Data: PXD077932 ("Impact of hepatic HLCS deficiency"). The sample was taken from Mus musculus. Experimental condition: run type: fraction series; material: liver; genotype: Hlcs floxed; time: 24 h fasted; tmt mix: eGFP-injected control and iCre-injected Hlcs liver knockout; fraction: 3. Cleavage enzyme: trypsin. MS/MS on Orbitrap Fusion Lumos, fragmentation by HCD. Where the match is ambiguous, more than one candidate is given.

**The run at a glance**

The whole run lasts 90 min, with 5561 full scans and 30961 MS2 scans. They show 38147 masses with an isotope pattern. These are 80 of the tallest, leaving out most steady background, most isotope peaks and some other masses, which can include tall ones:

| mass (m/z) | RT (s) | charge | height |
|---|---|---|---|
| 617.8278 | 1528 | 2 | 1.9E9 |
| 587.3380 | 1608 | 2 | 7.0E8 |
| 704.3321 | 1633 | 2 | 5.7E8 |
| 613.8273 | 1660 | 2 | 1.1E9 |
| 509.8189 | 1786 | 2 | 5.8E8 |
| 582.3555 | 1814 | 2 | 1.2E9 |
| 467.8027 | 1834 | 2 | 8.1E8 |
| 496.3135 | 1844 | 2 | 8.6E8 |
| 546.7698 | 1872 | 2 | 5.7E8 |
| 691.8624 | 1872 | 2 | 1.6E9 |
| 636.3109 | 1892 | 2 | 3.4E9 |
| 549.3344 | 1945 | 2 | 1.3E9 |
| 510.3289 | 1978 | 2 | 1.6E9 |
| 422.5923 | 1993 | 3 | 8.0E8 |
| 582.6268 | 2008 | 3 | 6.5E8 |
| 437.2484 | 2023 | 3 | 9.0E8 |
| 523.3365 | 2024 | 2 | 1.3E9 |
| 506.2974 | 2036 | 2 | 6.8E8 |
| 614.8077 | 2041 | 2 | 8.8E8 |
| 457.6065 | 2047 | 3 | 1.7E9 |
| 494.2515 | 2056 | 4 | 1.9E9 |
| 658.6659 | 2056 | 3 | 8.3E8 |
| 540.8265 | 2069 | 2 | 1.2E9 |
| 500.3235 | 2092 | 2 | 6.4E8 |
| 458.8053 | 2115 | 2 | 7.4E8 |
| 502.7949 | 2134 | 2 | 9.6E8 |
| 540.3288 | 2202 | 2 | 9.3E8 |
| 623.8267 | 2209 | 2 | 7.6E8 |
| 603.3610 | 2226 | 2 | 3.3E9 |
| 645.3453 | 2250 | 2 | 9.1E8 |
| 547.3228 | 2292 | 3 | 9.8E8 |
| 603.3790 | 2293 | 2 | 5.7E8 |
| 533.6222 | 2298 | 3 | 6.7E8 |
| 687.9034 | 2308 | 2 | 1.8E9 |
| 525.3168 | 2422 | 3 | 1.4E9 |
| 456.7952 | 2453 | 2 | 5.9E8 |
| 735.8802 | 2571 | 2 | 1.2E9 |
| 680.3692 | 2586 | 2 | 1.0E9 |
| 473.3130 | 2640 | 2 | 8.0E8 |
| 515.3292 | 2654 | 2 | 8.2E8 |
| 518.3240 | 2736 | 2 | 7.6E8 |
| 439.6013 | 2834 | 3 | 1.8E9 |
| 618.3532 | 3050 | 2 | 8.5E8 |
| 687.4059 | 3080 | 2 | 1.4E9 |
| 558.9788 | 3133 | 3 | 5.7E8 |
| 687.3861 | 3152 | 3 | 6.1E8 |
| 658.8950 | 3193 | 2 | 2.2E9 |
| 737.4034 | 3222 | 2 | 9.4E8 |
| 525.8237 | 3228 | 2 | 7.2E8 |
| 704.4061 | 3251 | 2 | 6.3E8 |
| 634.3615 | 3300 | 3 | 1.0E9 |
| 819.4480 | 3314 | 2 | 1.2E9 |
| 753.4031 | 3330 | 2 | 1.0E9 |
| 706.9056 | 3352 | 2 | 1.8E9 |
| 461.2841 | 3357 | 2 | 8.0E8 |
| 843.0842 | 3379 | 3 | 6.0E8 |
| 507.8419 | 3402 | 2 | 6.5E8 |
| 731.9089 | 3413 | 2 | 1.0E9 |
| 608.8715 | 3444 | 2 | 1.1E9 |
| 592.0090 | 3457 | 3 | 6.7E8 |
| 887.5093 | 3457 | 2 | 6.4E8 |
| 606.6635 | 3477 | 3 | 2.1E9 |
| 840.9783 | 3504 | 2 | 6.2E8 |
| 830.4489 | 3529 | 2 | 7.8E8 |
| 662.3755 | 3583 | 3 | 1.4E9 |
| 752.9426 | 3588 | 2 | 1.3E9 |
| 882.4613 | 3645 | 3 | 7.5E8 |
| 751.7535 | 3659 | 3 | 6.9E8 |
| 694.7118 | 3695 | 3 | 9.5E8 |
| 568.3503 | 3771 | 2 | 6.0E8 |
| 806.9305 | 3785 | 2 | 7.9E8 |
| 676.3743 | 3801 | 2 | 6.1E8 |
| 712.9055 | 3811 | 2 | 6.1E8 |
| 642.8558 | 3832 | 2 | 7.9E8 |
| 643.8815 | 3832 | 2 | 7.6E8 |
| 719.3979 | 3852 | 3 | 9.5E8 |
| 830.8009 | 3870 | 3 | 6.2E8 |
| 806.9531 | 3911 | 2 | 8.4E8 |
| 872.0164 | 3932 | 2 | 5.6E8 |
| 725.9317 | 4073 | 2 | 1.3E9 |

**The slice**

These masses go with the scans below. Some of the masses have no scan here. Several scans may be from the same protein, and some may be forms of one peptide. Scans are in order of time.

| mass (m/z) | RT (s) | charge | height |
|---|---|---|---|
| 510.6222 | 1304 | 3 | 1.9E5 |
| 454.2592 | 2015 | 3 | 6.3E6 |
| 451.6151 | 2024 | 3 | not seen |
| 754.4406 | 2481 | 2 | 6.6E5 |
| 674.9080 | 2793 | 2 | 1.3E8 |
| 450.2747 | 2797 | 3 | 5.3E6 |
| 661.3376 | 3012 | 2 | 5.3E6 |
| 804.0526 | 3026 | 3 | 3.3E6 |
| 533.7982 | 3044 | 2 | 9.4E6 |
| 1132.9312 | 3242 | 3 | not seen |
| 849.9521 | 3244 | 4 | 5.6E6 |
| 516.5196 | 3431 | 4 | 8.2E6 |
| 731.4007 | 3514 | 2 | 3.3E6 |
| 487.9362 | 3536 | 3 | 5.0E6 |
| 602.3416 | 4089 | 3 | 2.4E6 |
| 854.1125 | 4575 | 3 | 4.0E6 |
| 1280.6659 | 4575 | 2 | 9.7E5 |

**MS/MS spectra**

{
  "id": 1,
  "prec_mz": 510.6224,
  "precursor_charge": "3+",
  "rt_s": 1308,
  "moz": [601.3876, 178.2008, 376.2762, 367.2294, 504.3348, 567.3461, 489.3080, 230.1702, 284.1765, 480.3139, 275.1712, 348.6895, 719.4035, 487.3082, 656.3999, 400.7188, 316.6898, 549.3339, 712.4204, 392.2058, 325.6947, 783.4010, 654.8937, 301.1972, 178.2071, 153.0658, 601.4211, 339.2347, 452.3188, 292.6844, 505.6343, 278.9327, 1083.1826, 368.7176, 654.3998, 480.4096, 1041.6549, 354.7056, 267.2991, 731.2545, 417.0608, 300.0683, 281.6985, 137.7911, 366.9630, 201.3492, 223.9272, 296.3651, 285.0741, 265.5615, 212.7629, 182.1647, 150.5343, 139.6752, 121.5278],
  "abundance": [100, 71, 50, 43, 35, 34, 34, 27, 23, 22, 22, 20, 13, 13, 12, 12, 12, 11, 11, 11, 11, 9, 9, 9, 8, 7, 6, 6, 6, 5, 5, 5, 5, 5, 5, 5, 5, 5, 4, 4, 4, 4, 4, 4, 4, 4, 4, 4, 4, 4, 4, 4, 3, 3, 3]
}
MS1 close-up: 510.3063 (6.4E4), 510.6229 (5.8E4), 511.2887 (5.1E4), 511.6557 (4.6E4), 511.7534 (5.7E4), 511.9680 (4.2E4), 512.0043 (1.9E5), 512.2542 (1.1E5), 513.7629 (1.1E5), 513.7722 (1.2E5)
Fragment ions: tag ion = 230.17 | b3-H2O(2+) = 275.17 | b3(2+) = 284.18 | y3-NH3(2+) = 292.68 | y3(2+) = 301.20 | a1 = 339.23 | b4-H2O(2+) = 348.69 | b1 = 367.23 | y1 = 376.28 | b5-H2O(2+) = 392.21 | a2 = 452.32 | b2 = 480.31 | y2-NH3 = 487.31 | y2 = 504.33 | b3-H2O = 549.33 | b3 = 567.35 | y3 = 601.39 | y4-NH3 = 712.42 | b5-H2O = 783.40
Best candidate: (+229.16)-HLSM(+15.99)SQPQK(+229.16)
Posterior probability: 0.99
Not ruled out: none close
Protein: Ubiquitin carboxyl-terminal hydrolase 4 (Usp4, P35123)

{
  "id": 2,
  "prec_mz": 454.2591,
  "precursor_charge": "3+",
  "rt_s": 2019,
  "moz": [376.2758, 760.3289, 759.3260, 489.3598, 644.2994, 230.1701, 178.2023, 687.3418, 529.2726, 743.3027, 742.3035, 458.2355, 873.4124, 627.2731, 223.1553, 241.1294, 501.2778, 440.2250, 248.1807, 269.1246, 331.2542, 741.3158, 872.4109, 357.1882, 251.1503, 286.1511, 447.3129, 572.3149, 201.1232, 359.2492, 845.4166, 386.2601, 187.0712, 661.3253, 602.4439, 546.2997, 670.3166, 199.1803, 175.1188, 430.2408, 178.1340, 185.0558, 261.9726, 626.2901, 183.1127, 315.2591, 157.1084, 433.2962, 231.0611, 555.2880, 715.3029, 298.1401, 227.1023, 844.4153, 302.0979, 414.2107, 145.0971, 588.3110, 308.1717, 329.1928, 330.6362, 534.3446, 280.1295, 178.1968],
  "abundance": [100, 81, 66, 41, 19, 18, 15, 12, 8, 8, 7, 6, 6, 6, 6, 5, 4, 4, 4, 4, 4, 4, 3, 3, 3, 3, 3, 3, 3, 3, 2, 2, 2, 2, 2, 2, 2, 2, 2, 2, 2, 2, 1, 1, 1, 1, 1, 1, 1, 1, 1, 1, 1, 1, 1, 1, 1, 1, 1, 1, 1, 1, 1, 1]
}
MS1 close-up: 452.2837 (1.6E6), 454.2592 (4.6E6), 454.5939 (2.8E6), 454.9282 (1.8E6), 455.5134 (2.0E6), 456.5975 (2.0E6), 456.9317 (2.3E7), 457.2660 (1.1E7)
Fragment ions: AD internal = 187.07 | tag ion = 230.17 | DD internal = 231.06 | b2-NH3 = 269.12 | b2 = 286.15 | ADD internal = 302.10 | a3 = 329.19 | b3 = 357.19 | y1-NH3 = 359.25 | y1 = 376.28 | a4 = 430.24 | b4-H2O = 440.23 | b4 = 458.24 | y2 = 489.36 | a5 = 501.28 | b5 = 529.27 | y3 = 602.44 | b6-H2O = 626.29 | b6-NH3 = 627.27 | b6 = 644.30 | b7-H2O = 741.32 | b7-NH3 = 742.30 | b7 = 759.33 | a8 = 844.42 | b8 = 872.41
Best candidate: REATADDLIK(+229.16)
Posterior probability: 0.99
Not ruled out: none close
Protein: DNA damage-binding protein 1 (Ddb1, Q3U1J4)

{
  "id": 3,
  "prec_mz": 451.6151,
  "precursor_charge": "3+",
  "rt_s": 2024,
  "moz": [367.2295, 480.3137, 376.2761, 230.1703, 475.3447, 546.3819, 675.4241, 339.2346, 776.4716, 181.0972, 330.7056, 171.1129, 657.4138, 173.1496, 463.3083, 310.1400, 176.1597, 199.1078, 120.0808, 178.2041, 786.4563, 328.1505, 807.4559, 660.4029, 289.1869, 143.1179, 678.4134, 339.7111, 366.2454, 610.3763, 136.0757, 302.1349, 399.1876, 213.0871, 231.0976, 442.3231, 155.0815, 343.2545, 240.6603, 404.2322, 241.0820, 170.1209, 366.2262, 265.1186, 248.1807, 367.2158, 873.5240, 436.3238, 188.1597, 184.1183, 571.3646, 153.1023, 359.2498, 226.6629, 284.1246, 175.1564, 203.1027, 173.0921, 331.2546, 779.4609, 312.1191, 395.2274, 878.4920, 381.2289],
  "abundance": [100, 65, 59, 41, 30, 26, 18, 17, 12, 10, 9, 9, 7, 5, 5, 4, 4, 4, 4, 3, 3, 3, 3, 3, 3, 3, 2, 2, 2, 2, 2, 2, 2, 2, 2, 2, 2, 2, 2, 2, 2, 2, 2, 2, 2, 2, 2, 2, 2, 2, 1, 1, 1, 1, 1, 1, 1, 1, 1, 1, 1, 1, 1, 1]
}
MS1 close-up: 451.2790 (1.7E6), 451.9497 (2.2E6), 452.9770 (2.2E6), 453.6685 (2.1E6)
Fragment ions: AV-CO internal = 143.12 | AV internal = 171.11 | PT-H2O internal = 181.10 | b1(2+) = 184.12 | PT internal = 199.11 | TE-CO internal = 203.10 | TE-H2O internal = 213.09 | tag ion = 230.17 | TE internal = 231.10 | b2(2+) = 240.66 | TEA-H2O internal = 284.12 | b3(2+) = 289.19 | TEA internal = 302.13 | PTE-H2O internal = 310.14 | PTE internal = 328.15 | b4-H2O(2+) = 330.71 | a1 = 339.23 | b4(2+) = 339.71 | y1-NH3 = 359.25 | b1 = 367.23 | y1 = 376.28 | b5-H2O(2+) = 395.23 | PTEA internal = 399.19 | b5(2+) = 404.23 | y2 = 475.34 | b2 = 480.31 | y3 = 546.38 | y4-H2O = 657.41 | b4-H2O = 660.40 | y4 = 675.42 | b4 = 678.41 | y5 = 776.47 | a5 = 779.46 | b5 = 807.46 | y6 = 873.52 | b6 = 878.49
Best candidate: (+229.16)-HIPTEAVK(+229.16)
Posterior probability: 0.99
Not ruled out: none close
Protein: Ribokinase (Rbks, Q8R1Q9)

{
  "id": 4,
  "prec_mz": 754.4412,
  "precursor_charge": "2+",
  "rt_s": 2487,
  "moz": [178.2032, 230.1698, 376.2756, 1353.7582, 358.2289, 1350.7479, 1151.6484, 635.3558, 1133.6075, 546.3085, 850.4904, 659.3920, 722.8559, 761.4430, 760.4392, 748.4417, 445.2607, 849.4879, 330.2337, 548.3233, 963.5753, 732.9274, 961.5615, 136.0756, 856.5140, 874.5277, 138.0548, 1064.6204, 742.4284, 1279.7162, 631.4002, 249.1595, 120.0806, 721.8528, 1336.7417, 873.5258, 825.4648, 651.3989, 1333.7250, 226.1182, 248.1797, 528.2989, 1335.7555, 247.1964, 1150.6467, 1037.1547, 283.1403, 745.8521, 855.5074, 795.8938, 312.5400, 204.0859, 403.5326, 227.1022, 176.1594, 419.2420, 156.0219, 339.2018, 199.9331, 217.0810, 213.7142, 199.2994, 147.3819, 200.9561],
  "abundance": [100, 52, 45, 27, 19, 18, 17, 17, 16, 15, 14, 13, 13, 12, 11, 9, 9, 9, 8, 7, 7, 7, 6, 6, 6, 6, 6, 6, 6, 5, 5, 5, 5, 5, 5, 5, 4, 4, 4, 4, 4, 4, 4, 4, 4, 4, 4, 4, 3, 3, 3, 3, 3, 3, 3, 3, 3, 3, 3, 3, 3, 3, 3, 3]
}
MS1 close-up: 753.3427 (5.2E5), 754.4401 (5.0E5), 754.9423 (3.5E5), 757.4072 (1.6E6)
Fragment ions: tag ion = 230.17 | a1 = 330.23 | b1 = 358.23 | y1 = 376.28 | b2 = 445.26 | b3-H2O = 528.30 | b3 = 546.31 | y3 = 548.32 | a4 = 631.40 | y4 = 635.36 | b4 = 659.39 | b5-H2O = 742.43 | y5 = 748.44 | b5 = 760.44 | y6 = 849.49 | b6-H2O = 855.51 | b6 = 873.53 | y9 = 1150.65
Best candidate: (+229.16)-QSTITISGDK(+229.16)
Posterior probability: 0.99
Not ruled out: none close
Protein: Phosphatidylinositol-glycan-specific phospholipase D (Gpld1, O70362)

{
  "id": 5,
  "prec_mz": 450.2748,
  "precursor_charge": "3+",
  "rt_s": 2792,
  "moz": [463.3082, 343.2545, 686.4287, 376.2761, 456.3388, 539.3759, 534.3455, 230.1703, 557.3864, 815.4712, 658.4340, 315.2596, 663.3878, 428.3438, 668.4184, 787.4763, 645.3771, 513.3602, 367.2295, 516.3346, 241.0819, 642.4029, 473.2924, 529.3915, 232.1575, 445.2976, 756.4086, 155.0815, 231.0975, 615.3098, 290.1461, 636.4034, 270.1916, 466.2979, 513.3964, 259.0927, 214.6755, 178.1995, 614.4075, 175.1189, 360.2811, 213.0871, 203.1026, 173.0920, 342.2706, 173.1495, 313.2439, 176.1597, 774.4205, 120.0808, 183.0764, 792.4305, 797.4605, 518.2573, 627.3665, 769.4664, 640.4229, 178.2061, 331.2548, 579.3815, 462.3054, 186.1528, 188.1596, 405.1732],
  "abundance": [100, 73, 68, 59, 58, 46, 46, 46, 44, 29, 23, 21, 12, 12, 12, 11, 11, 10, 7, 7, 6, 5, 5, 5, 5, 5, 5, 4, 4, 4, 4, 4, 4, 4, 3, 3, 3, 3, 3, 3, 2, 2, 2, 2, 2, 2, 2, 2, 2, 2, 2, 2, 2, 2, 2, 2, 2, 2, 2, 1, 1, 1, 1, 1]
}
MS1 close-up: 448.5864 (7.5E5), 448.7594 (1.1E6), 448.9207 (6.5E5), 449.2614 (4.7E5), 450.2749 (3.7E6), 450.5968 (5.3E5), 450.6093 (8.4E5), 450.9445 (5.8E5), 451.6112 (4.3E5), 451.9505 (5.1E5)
Fragment ions: TE-CO internal = 203.10 | TE-H2O internal = 213.09 | tag ion = 230.17 | TE internal = 231.10 | y2(2+) = 232.16 | EE-H2O internal = 241.08 | EE internal = 259.09 | a1 = 315.26 | b1 = 343.25 | y1 = 376.28 | a2 = 428.34 | y2-H2O = 445.30 | b2 = 456.34 | y2 = 463.31 | y3-H2O = 516.33 | a3 = 529.39 | y3 = 534.35 | b3-H2O = 539.38 | b3 = 557.39 | y4-H2O = 645.38 | a4 = 658.43 | y4 = 663.39 | b4-H2O = 668.42 | b4 = 686.43 | y5-H2O = 774.42 | a5 = 787.48 | y5 = 792.43 | b5-H2O = 797.46 | b5 = 815.47
Best candidate: (+229.16)-LITEEASK(+229.16)
Posterior probability: 0.99
Not ruled out: none close
Protein: Isocitrate dehydrogenase [NAD] subunit alpha, mitochondrial (Idh3a, Q9D6R2)

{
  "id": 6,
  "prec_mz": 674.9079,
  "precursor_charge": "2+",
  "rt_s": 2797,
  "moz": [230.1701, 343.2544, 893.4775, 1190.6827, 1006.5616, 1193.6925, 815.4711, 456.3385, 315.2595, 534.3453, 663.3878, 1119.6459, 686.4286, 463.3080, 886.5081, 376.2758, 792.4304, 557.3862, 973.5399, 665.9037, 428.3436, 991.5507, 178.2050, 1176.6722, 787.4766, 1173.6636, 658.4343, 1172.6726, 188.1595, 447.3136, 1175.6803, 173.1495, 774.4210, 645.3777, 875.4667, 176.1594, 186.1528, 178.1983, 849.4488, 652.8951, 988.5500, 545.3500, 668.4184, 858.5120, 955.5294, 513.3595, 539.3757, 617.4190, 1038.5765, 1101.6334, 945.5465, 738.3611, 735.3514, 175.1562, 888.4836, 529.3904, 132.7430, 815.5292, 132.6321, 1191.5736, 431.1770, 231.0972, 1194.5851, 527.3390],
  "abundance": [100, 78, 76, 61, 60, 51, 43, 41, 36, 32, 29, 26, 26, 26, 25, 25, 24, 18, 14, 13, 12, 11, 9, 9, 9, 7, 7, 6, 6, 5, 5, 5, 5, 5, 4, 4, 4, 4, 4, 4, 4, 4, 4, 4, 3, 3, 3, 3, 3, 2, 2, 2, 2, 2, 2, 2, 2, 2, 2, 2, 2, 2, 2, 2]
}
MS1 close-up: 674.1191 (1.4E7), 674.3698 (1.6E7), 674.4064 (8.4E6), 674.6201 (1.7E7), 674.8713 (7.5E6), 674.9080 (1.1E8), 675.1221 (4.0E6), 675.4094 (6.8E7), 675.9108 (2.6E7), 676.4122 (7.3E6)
The same neutral mass as scan 5, at another charge and at about the same time. Shared peaks include scan 5's b3, b4, b5, y1, y2, y3, y4 and y5.
Fragment ions: tag ion = 230.17 | TE internal = 231.10 | a1 = 315.26 | b1 = 343.25 | y1 = 376.28 | a2 = 428.34 | TEEA internal = 431.18 | b2 = 456.34 | y2 = 463.31 | a3 = 529.39 | y3 = 534.35 | b3-H2O = 539.38 | b3 = 557.39 | y4-H2O = 645.38 | a4 = 658.43 | y4 = 663.39 | precursor-H2O(2+) = 665.90 | b4-H2O = 668.42 | b4 = 686.43 | y5-H2O = 774.42 | a5 = 787.48 | y5 = 792.43 | b5 = 815.47 | a6 = 858.51 | y6-H2O = 875.47 | b6 = 886.51 | y6 = 893.48 | a7 = 945.55 | b7-H2O = 955.53 | b7 = 973.54 | y7-H2O = 988.55 | y7 = 1006.56
Best candidate: (+229.16)-LITEEASK(+229.16)
Posterior probability: 0.99
Not ruled out: none close
Protein: Isocitrate dehydrogenase [NAD] subunit alpha, mitochondrial (Idh3a, Q9D6R2)

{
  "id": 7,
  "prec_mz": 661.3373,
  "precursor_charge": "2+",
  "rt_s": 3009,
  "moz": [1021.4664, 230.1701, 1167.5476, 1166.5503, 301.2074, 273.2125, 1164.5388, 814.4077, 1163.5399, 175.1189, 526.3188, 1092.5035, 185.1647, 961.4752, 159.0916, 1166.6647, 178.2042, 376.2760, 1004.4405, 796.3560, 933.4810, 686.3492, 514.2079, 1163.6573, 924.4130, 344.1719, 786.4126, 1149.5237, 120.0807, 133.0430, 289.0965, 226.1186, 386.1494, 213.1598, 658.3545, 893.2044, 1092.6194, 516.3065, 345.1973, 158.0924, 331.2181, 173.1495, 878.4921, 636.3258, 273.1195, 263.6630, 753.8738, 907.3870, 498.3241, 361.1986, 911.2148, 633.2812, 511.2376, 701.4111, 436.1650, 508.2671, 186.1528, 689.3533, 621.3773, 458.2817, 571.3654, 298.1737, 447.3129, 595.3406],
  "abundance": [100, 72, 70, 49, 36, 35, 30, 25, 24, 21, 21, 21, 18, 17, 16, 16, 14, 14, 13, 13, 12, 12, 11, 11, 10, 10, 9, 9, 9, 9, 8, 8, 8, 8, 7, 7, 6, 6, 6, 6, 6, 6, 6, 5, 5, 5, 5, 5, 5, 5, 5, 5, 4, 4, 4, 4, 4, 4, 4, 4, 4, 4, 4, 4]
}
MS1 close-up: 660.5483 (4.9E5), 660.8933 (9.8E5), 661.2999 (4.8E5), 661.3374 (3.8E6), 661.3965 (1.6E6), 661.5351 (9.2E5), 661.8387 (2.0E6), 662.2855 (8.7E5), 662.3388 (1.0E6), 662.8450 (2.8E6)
Fragment ions: imm F = 120.08 | imm C(cam) = 133.04 | y1-NH3 = 158.09 | imm W = 159.09 | y1 = 175.12 | PQ internal = 226.12 | tag ion = 230.17 | a1 = 273.21 | QC(+57.02) internal = 289.10 | b1 = 301.21 | y2-NH3 = 344.17 | y2 = 361.20 | PQC(+57.02) internal = 386.15 | C(+57.02)QF internal = 436.17 | a3 = 498.32 | y3 = 508.27 | y7(2+) = 511.24 | PQC(+57.02)Q internal = 514.21 | b3 = 526.32 | y4 = 636.33 | a4 = 658.35 | b4 = 686.35 | a5 = 786.41 | y5 = 796.36 | b5 = 814.41 | y6-NH3 = 907.39 | y6 = 924.41 | a6 = 933.48 | b6 = 961.48 | y7-NH3 = 1004.44 | y7 = 1021.47
Best candidate: (+229.16)-APQC(+57.02)QFWR
Posterior probability: 0.99
Not ruled out: none close
Protein: Cholinesterase (Bche, Q03311)

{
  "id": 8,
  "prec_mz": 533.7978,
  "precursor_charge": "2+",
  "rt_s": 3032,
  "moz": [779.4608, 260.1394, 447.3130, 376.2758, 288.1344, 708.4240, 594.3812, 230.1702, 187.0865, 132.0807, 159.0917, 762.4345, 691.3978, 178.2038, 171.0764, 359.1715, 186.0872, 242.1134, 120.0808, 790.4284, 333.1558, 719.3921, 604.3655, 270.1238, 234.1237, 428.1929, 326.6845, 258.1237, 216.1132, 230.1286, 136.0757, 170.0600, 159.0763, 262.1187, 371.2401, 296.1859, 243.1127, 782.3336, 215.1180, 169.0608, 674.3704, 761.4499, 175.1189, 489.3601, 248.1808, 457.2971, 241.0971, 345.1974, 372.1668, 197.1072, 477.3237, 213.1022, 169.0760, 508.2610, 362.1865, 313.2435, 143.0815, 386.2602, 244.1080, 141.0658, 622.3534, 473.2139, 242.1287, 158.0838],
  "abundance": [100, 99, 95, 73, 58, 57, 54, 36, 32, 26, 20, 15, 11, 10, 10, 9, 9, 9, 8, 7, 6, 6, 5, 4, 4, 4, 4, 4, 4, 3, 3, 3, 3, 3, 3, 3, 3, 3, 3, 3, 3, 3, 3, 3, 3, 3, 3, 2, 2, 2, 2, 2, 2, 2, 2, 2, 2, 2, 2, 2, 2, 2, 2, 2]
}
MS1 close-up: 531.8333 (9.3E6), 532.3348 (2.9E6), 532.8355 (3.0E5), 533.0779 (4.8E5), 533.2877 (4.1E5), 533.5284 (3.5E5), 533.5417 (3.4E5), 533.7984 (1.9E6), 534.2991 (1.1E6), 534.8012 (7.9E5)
Fragment ions: imm F = 120.08 | imm W = 159.09 | AN internal = 186.09 | WA-CO internal = 230.13 | tag ion = 230.17 | NF-CO internal = 234.12 | WA internal = 258.12 | a2 = 260.14 | NF internal = 262.12 | b2-H2O = 270.12 | b2 = 288.13 | ANF internal = 333.16 | b3 = 359.17 | WAN internal = 372.17 | y1 = 376.28 | y2 = 447.31 | b4 = 473.21 | y3 = 594.38 | y4-NH3 = 691.40 | y4 = 708.42 | y5-NH3 = 762.43 | y5 = 779.46
Best candidate: TWANFAK(+229.16)
Posterior probability: 0.98
Not ruled out: none close
Protein: Cholinesterase (Bche, Q03311)

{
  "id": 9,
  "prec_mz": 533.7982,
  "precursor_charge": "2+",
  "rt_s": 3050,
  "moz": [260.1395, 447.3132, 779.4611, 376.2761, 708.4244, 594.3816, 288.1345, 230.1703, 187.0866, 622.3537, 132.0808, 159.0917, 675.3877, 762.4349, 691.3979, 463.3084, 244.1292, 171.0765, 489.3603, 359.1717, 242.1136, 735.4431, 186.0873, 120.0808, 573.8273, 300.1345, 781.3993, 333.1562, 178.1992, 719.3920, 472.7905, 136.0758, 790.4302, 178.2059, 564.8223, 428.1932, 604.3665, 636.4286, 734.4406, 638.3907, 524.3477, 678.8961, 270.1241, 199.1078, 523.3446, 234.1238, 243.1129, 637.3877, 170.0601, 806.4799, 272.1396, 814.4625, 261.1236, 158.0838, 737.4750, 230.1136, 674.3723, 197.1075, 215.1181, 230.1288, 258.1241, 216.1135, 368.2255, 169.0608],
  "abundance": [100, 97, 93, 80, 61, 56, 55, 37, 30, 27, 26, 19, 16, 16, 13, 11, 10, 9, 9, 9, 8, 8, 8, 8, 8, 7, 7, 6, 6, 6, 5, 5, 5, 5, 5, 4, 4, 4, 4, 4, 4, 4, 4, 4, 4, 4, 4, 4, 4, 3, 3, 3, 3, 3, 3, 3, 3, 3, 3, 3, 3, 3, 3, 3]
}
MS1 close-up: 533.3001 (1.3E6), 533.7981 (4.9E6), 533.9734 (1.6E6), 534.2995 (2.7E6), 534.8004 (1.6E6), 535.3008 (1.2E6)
The same precursor as scan 8 and at about the same time. Recurring here: that scan's b2, b3, y1, y2, y3, y4 and y5.
Fragment ions: imm F = 120.08 | imm W = 159.09 | AN internal = 186.09 | WA-CO internal = 230.13 | tag ion = 230.17 | WA internal = 258.12 | a2 = 260.14 | b2-H2O = 270.12 | b2 = 288.13 | ANF internal = 333.16 | b3 = 359.17 | y1 = 376.28 | y2 = 447.31 | y3 = 594.38 | y4-NH3 = 691.40 | y4 = 708.42 | y5-NH3 = 762.43 | y5 = 779.46
Best candidate: TWANFAK(+229.16)
Posterior probability: 0.98
Not ruled out: none close
Protein: Cholinesterase (Bche, Q03311)

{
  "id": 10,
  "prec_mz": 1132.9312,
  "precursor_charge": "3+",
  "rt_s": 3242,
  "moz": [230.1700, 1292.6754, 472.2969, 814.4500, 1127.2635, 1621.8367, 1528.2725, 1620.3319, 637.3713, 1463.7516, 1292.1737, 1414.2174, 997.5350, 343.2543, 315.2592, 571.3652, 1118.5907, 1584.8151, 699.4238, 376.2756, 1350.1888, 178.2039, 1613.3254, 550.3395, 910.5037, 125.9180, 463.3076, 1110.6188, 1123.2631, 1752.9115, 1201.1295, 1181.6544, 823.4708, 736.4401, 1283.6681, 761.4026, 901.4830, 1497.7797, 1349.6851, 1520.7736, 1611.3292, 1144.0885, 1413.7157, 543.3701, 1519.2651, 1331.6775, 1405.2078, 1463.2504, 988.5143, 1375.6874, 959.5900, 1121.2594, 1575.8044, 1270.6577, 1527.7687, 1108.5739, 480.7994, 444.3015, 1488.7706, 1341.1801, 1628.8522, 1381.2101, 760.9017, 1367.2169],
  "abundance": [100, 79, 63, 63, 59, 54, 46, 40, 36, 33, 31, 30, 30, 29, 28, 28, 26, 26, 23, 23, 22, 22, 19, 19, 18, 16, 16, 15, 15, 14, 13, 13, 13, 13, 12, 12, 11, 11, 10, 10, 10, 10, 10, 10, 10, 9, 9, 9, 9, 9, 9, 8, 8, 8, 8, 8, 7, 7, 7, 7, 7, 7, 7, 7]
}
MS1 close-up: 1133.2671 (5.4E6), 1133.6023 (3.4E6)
Fragment ions: tag ion = 230.17 | a1 = 315.26 | b1 = 343.25 | y1 = 376.28 | a2 = 444.30 | y2 = 463.31 | b2 = 472.30 | a3 = 543.37 | y3 = 550.34 | b3 = 571.37 | y4 = 637.37 | b4 = 699.42 | y5 = 736.44 | b5 = 814.45 | y6 = 823.47 | b6 = 901.48 | y7 = 910.50 | b7 = 988.51 | y8 = 997.54 | b20(2+) = 1108.57 | y9 = 1110.62 | precursor-NH3(3+) = 1127.26 | b21(2+) = 1144.09 | y10 = 1181.65 | y25-NH3(2+) = 1283.67 | y25(2+) = 1292.17 | y25(2+) 13C = 1292.68 | y26-NH3(2+) = 1341.18 | y26(2+) = 1349.69 | y26(2+) 13C = 1350.19 | b12 = 1375.69 | y27-NH3(2+) = 1405.21 | y27(2+) = 1413.72 | y27(2+) 13C = 1414.22 | y28(2+) = 1463.25 | b13 = 1488.77 | y29-NH3(2+) = 1519.27 | y29(2+) = 1527.77 | y16 = 1752.91
Best candidate: (+229.16)-IEVQDSSGGTTALRPSASTQALSSSVSSSK(+229.16)
Posterior probability: 0.99
Not ruled out: none close
Protein: DNA damage-binding protein 1 (Ddb1, Q3U1J4)

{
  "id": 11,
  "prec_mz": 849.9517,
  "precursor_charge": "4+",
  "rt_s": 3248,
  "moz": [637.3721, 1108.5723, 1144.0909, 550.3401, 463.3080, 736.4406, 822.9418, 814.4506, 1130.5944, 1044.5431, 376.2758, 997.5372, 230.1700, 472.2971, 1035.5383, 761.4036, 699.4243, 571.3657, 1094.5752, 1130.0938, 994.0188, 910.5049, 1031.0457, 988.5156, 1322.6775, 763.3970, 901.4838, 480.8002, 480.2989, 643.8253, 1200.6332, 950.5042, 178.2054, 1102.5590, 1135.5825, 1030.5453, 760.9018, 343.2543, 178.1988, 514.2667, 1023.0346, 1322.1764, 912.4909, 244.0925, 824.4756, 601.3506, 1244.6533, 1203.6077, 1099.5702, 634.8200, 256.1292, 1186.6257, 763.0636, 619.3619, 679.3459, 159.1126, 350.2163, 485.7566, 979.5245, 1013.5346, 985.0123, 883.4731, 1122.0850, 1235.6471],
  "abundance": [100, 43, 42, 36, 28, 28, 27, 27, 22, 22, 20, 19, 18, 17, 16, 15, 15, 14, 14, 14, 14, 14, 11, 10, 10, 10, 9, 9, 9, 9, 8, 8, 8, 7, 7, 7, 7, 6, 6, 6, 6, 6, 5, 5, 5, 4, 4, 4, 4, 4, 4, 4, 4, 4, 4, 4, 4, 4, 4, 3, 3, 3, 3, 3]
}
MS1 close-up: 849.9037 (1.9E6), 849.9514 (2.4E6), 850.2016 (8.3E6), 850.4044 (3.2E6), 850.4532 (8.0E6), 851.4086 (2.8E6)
Same neutral mass as scan 10, in a different charge state and at about the same time. Recurring here: that scan's b21(2+), y1, y2, y3, y4, y5, y7 and y8.
Fragment ions: tag ion = 230.17 | QD internal = 244.09 | PSA internal = 256.13 | b1 = 343.25 | y1 = 376.28 | y2 = 463.31 | b2 = 472.30 | y3 = 550.34 | b3 = 571.37 | y4-H2O = 619.36 | y4 = 637.37 | b4 = 699.42 | y5 = 736.44 | b5 = 814.45 | b14(2+) = 822.94 | b6-H2O = 883.47 | b6 = 901.48 | y7 = 910.50 | b17(2+) = 950.50 | y8-H2O = 979.52 | b18-H2O(2+) = 985.01 | b7 = 988.52 | b18(2+) = 994.02 | y8 = 997.54 | b19-H2O(2+) = 1035.54 | b19(2+) = 1044.54 | b20-H2O(2+) = 1099.57 | b9 = 1102.56 | b20(2+) = 1108.57 | b21-NH3(2+) = 1135.58 | b21(2+) = 1144.09 | b22(2+) = 1200.63 | b10 = 1203.61 | b25-H2O(2+) = 1322.18 | b25-NH3(2+) = 1322.68
Best candidate: (+229.16)-IEVQDSSGGTTALRPSASTQALSSSVSSSK(+229.16)
Posterior probability: 0.99
Not ruled out: none close
Protein: DNA damage-binding protein 1 (Ddb1, Q3U1J4)

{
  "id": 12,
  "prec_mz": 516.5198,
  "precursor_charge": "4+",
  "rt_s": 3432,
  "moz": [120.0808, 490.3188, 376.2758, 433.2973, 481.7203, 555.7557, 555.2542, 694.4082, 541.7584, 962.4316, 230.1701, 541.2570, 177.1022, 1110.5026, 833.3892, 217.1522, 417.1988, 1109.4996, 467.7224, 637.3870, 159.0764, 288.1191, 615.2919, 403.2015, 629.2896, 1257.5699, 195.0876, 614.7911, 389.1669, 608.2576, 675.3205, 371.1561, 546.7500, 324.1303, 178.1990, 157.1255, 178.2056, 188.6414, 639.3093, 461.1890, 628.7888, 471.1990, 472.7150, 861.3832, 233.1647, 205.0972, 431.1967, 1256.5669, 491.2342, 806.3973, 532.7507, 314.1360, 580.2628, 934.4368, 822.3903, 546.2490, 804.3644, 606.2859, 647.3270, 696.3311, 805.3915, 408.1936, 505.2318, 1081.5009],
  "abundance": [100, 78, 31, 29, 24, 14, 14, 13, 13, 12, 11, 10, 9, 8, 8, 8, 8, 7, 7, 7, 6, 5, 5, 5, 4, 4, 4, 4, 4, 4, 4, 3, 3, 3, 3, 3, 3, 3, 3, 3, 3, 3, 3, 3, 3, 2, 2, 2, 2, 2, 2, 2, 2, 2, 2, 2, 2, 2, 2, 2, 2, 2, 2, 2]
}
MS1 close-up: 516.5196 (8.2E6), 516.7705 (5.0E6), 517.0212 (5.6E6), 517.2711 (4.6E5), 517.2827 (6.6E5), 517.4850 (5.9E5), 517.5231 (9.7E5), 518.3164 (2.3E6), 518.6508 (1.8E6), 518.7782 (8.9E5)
Fragment ions: imm F = 120.08 | b2 = 159.08 | GF-CO internal = 177.10 | y1(2+) = 188.64 | HG internal = 195.09 | GF internal = 205.10 | y2(2+) = 217.15 | tag ion = 230.17 | b3 = 288.12 | GHE internal = 324.13 | b4-H2O = 371.16 | y1 = 376.28 | b4 = 389.17 | b8-H2O(2+) = 408.19 | b8(2+) = 417.20 | y2 = 433.30 | HGHE internal = 461.19 | GHEF internal = 471.20 | b9-H2O(2+) = 472.72 | b9(2+) = 481.72 | y3 = 490.32 | b10-H2O(2+) = 546.25 | b10(2+) = 555.25 | b10(2+) 13C = 555.76 | b11(2+) = 628.79 | b11(2+) 13C = 629.29 | y4 = 637.39 | b6 = 639.31 | y5 = 694.41 | b7 = 696.33 | a8 = 805.39 | b8 = 833.39 | a9 = 934.44 | b9 = 962.43 | a10 = 1081.50 | b10 = 1109.50 | b10 13C = 1110.50 | b11 = 1256.57
Best candidate: TGETIHGHEFFIGFGGK(+229.16)
Posterior probability: 0.99
Not ruled out: none close
Protein: Ribokinase (Rbks, Q8R1Q9)

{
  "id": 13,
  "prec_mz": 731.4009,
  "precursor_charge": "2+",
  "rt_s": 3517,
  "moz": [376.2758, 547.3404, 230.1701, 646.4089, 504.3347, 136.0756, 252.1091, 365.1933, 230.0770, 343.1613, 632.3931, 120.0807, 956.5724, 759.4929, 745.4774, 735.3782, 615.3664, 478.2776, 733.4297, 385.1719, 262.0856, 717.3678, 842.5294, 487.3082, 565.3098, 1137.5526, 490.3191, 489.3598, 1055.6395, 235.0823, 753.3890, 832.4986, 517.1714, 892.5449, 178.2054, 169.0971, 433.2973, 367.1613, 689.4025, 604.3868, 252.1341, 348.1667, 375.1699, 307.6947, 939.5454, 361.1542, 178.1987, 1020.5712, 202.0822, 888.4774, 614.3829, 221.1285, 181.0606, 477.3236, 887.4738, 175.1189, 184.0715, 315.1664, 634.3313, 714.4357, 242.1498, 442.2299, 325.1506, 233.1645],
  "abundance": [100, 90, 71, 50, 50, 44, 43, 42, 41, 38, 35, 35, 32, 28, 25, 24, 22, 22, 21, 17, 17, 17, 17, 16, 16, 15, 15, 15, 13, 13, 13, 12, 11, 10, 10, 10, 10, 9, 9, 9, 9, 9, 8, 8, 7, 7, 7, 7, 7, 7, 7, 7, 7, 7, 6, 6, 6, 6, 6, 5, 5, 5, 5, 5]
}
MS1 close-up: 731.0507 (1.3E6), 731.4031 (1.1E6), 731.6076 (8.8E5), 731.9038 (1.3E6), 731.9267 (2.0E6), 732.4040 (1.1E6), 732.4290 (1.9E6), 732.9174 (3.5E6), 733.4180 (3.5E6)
Fragment ions: a2 = 202.08 | b2 = 230.08 | tag ion = 230.17 | a3 = 315.17 | b3-H2O = 325.15 | b3 = 343.16 | VNM(+15.99) internal = 361.15 | NM(+15.99)L internal = 375.17 | y1 = 376.28 | b4 = 442.23 | y2 = 490.32 | y3 = 547.34 | y4 = 646.41 | y5 = 759.49 | y6-CH4SO = 842.53 | y7-CH4SO = 956.57 | y7 = 1020.57 | y8-CH4SO = 1055.64
Best candidate: NDIVNM(+15.99)LVGNK(+229.16)
Posterior probability: 0.99
Not ruled out: none close
Protein: Ras-related protein Rab-18 (Rab18, P35293)

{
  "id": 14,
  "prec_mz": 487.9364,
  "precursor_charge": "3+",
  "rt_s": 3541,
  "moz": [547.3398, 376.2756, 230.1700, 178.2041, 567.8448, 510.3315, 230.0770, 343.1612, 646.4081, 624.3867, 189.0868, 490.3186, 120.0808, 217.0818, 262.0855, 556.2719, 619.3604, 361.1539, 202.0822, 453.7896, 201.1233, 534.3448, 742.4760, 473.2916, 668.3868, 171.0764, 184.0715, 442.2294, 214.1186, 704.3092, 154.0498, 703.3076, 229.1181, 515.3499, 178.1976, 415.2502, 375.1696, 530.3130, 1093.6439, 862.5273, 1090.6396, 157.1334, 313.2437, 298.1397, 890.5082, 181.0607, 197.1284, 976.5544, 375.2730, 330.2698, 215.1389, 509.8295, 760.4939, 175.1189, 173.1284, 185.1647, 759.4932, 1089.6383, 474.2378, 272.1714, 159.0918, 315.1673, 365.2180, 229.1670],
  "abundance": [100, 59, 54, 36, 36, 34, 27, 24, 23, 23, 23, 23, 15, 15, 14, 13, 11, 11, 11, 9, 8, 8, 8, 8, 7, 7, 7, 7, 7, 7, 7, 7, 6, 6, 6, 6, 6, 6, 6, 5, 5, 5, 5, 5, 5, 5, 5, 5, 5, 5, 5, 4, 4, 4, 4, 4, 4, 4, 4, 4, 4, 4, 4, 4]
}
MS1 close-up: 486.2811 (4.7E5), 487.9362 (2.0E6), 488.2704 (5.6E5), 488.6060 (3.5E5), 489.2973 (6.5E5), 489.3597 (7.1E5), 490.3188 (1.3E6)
Same neutral mass as scan 13, in a different charge state and at about the same time. The peaks in common include that scan's b2, b3, b4, y1, y2, y3, y4 and y5.
Fragment ions: DI-CO internal = 201.12 | a2 = 202.08 | VN internal = 214.12 | DI internal = 229.12 | b2 = 230.08 | tag ion = 230.17 | NM(+15.99) internal = 262.09 | a3 = 315.17 | b3 = 343.16 | VNM(+15.99) internal = 361.15 | NM(+15.99)L internal = 375.17 | y1 = 376.28 | b4 = 442.23 | y2-NH3 = 473.29 | IVNM(+15.99) internal = 474.24 | y2 = 490.32 | y3-NH3 = 530.31 | y3 = 547.34 | b5 = 556.27 | y4 = 646.41 | b6 = 703.31 | y5 = 759.49
Best candidate: NDIVNM(+15.99)LVGNK(+229.16)
Posterior probability: 0.99
Not ruled out: none close
Protein: Ras-related protein Rab-18 (Rab18, P35293)

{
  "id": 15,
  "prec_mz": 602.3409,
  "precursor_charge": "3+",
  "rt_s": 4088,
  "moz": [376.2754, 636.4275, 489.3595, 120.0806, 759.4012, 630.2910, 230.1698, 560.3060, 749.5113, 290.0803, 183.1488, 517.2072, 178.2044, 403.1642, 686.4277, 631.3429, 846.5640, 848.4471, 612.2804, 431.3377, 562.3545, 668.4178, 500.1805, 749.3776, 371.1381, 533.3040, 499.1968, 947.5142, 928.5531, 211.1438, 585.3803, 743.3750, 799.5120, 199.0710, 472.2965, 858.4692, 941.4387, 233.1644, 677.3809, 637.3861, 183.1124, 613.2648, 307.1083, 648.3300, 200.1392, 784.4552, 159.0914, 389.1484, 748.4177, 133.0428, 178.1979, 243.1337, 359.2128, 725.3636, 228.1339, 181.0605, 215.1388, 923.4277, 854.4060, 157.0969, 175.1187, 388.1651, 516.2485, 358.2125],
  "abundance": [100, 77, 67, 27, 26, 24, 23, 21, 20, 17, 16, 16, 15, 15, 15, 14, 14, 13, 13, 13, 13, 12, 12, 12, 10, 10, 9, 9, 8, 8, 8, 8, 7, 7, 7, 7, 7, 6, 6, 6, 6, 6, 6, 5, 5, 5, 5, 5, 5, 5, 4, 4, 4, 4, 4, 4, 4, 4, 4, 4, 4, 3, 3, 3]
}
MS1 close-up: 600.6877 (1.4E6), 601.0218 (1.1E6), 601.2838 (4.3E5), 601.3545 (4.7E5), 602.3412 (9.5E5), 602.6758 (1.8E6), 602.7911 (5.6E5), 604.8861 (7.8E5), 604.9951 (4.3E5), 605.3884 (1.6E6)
Fragment ions: imm W = 159.09 | tag ion = 230.17 | b1 = 359.21 | y1 = 376.28 | b2 = 472.30 | y2 = 562.35 | b3 = 585.38 | b4-H2O = 668.42 | y3 = 677.38 | b4 = 686.43 | y4 = 748.42 | b5 = 799.51 | b6 = 928.55
Best candidate: (+229.16)-ELLTLEEADWK(+229.16)
Posterior probability: 0.99
Not ruled out: none close
Protein: Phosphatidylinositol-glycan-specific phospholipase D (Gpld1, O70362)

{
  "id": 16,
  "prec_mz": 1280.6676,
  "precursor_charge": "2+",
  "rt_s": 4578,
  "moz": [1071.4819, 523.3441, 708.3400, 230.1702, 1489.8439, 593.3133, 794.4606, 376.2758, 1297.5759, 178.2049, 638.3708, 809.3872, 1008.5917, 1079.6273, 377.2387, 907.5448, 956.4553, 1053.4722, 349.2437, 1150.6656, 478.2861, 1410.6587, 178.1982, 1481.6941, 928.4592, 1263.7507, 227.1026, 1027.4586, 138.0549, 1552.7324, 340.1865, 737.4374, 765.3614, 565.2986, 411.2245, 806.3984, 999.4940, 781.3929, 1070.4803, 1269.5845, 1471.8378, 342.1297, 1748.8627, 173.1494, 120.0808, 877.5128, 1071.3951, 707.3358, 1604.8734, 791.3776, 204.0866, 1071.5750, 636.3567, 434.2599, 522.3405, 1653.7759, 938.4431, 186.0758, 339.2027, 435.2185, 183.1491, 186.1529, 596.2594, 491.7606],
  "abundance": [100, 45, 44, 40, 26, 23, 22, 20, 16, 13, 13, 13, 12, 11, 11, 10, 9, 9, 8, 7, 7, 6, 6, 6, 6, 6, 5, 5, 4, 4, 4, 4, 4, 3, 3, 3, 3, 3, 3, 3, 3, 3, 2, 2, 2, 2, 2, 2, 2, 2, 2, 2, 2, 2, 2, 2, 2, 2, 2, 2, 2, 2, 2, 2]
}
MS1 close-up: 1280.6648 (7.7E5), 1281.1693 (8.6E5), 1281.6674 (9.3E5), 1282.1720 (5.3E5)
Fragment ions: imm F = 120.08 | PE internal = 227.10 | tag ion = 230.17 | PEL internal = 340.19 | DPE internal = 342.13 | a1 = 349.24 | y1 = 376.28 | b1 = 377.24 | PELA internal = 411.22 | b2 = 478.29 | y2 = 523.34 | b3 = 593.31 | y3 = 638.37 | b4 = 708.34 | y4 = 737.44 | a5 = 781.39 | b5-H2O = 791.38 | y5 = 794.46 | b5 = 809.39 | y6 = 907.54 | a6 = 928.46 | b6-H2O = 938.44 | b6 = 956.46 | y7 = 1008.59 | b7-H2O = 1053.47 | b7 = 1071.48 | y8 = 1079.63 | y9 = 1150.67 | y10 = 1263.75 | a9 = 1269.58 | b9 = 1297.58 | b10 = 1410.66 | y12-H2O = 1471.84 | b11 = 1481.69 | y12 = 1489.84 | b12 = 1552.73 | y13 = 1604.87 | b13 = 1653.78 | b14-H2O = 1748.86
Best candidate: (+229.16)-FTDDTFDPELAATIGVDFK(+229.16)
Posterior probability: 0.99
Not ruled out: none close
Protein: Ras-related protein Rab-18 (Rab18, P35293)

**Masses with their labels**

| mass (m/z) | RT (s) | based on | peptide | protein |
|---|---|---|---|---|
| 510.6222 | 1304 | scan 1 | (+229.16)-HLSM(+15.99)SQPQK(+229.16) | Usp4 |
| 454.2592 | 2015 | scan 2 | REATADDLIK(+229.16) | Ddb1 |
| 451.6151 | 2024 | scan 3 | (+229.16)-HIPTEAVK(+229.16) | Rbks |
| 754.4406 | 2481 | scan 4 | (+229.16)-QSTITISGDK(+229.16) | Gpld1 |
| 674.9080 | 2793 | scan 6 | (+229.16)-LITEEASK(+229.16) | Idh3a |
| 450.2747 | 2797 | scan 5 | (+229.16)-LITEEASK(+229.16) | Idh3a |
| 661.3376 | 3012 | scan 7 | (+229.16)-APQC(+57.02)QFWR | Bche |
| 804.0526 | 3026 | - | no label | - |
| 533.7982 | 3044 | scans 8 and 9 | TWANFAK(+229.16) | Bche |
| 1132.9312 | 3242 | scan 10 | (+229.16)-IEVQDSSGGTTALRPSASTQALSSSVSSSK(+229.16) | Ddb1 |
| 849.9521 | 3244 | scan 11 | (+229.16)-IEVQDSSGGTTALRPSASTQALSSSVSSSK(+229.16) | Ddb1 |
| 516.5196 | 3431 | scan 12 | TGETIHGHEFFIGFGGK(+229.16) | Rbks |
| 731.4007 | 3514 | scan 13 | NDIVNM(+15.99)LVGNK(+229.16) | Rab18 |
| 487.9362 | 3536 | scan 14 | NDIVNM(+15.99)LVGNK(+229.16) | Rab18 |
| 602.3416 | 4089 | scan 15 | (+229.16)-ELLTLEEADWK(+229.16) | Gpld1 |
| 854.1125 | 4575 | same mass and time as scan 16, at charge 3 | (+229.16)-FTDDTFDPELAATIGVDFK(+229.16) | Rab18 |
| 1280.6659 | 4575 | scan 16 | (+229.16)-FTDDTFDPELAATIGVDFK(+229.16) | Rab18 |

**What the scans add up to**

- Scans 2, 10 and 11: 2 peptides of DNA damage-binding protein 1 (Ddb1, Q3U1J4). These scans cover residues 740-769 and 1122-1131 of its 1140 residues.
- Scans 3 and 12: 2 peptides of Ribokinase (Rbks, Q8R1Q9). These scans cover residues 39-55 and 254-261 of its 323 residues.
- Scans 4 and 15: 2 peptides of Phosphatidylinositol-glycan-specific phospholipase D (Gpld1, O70362). These scans cover residues 555-565 and 629-638 of its 837 residues.
- Scans 7, 8 and 9: 2 peptides of Cholinesterase (Bche, Q03311). These scans cover residues 499-505 and 545-552 of its 603 residues.
- Scans 13, 14 and 16: 2 peptides of Ras-related protein Rab-18 (Rab18, P35293). These scans cover residues 28-46 and 113-123 of its 206 residues.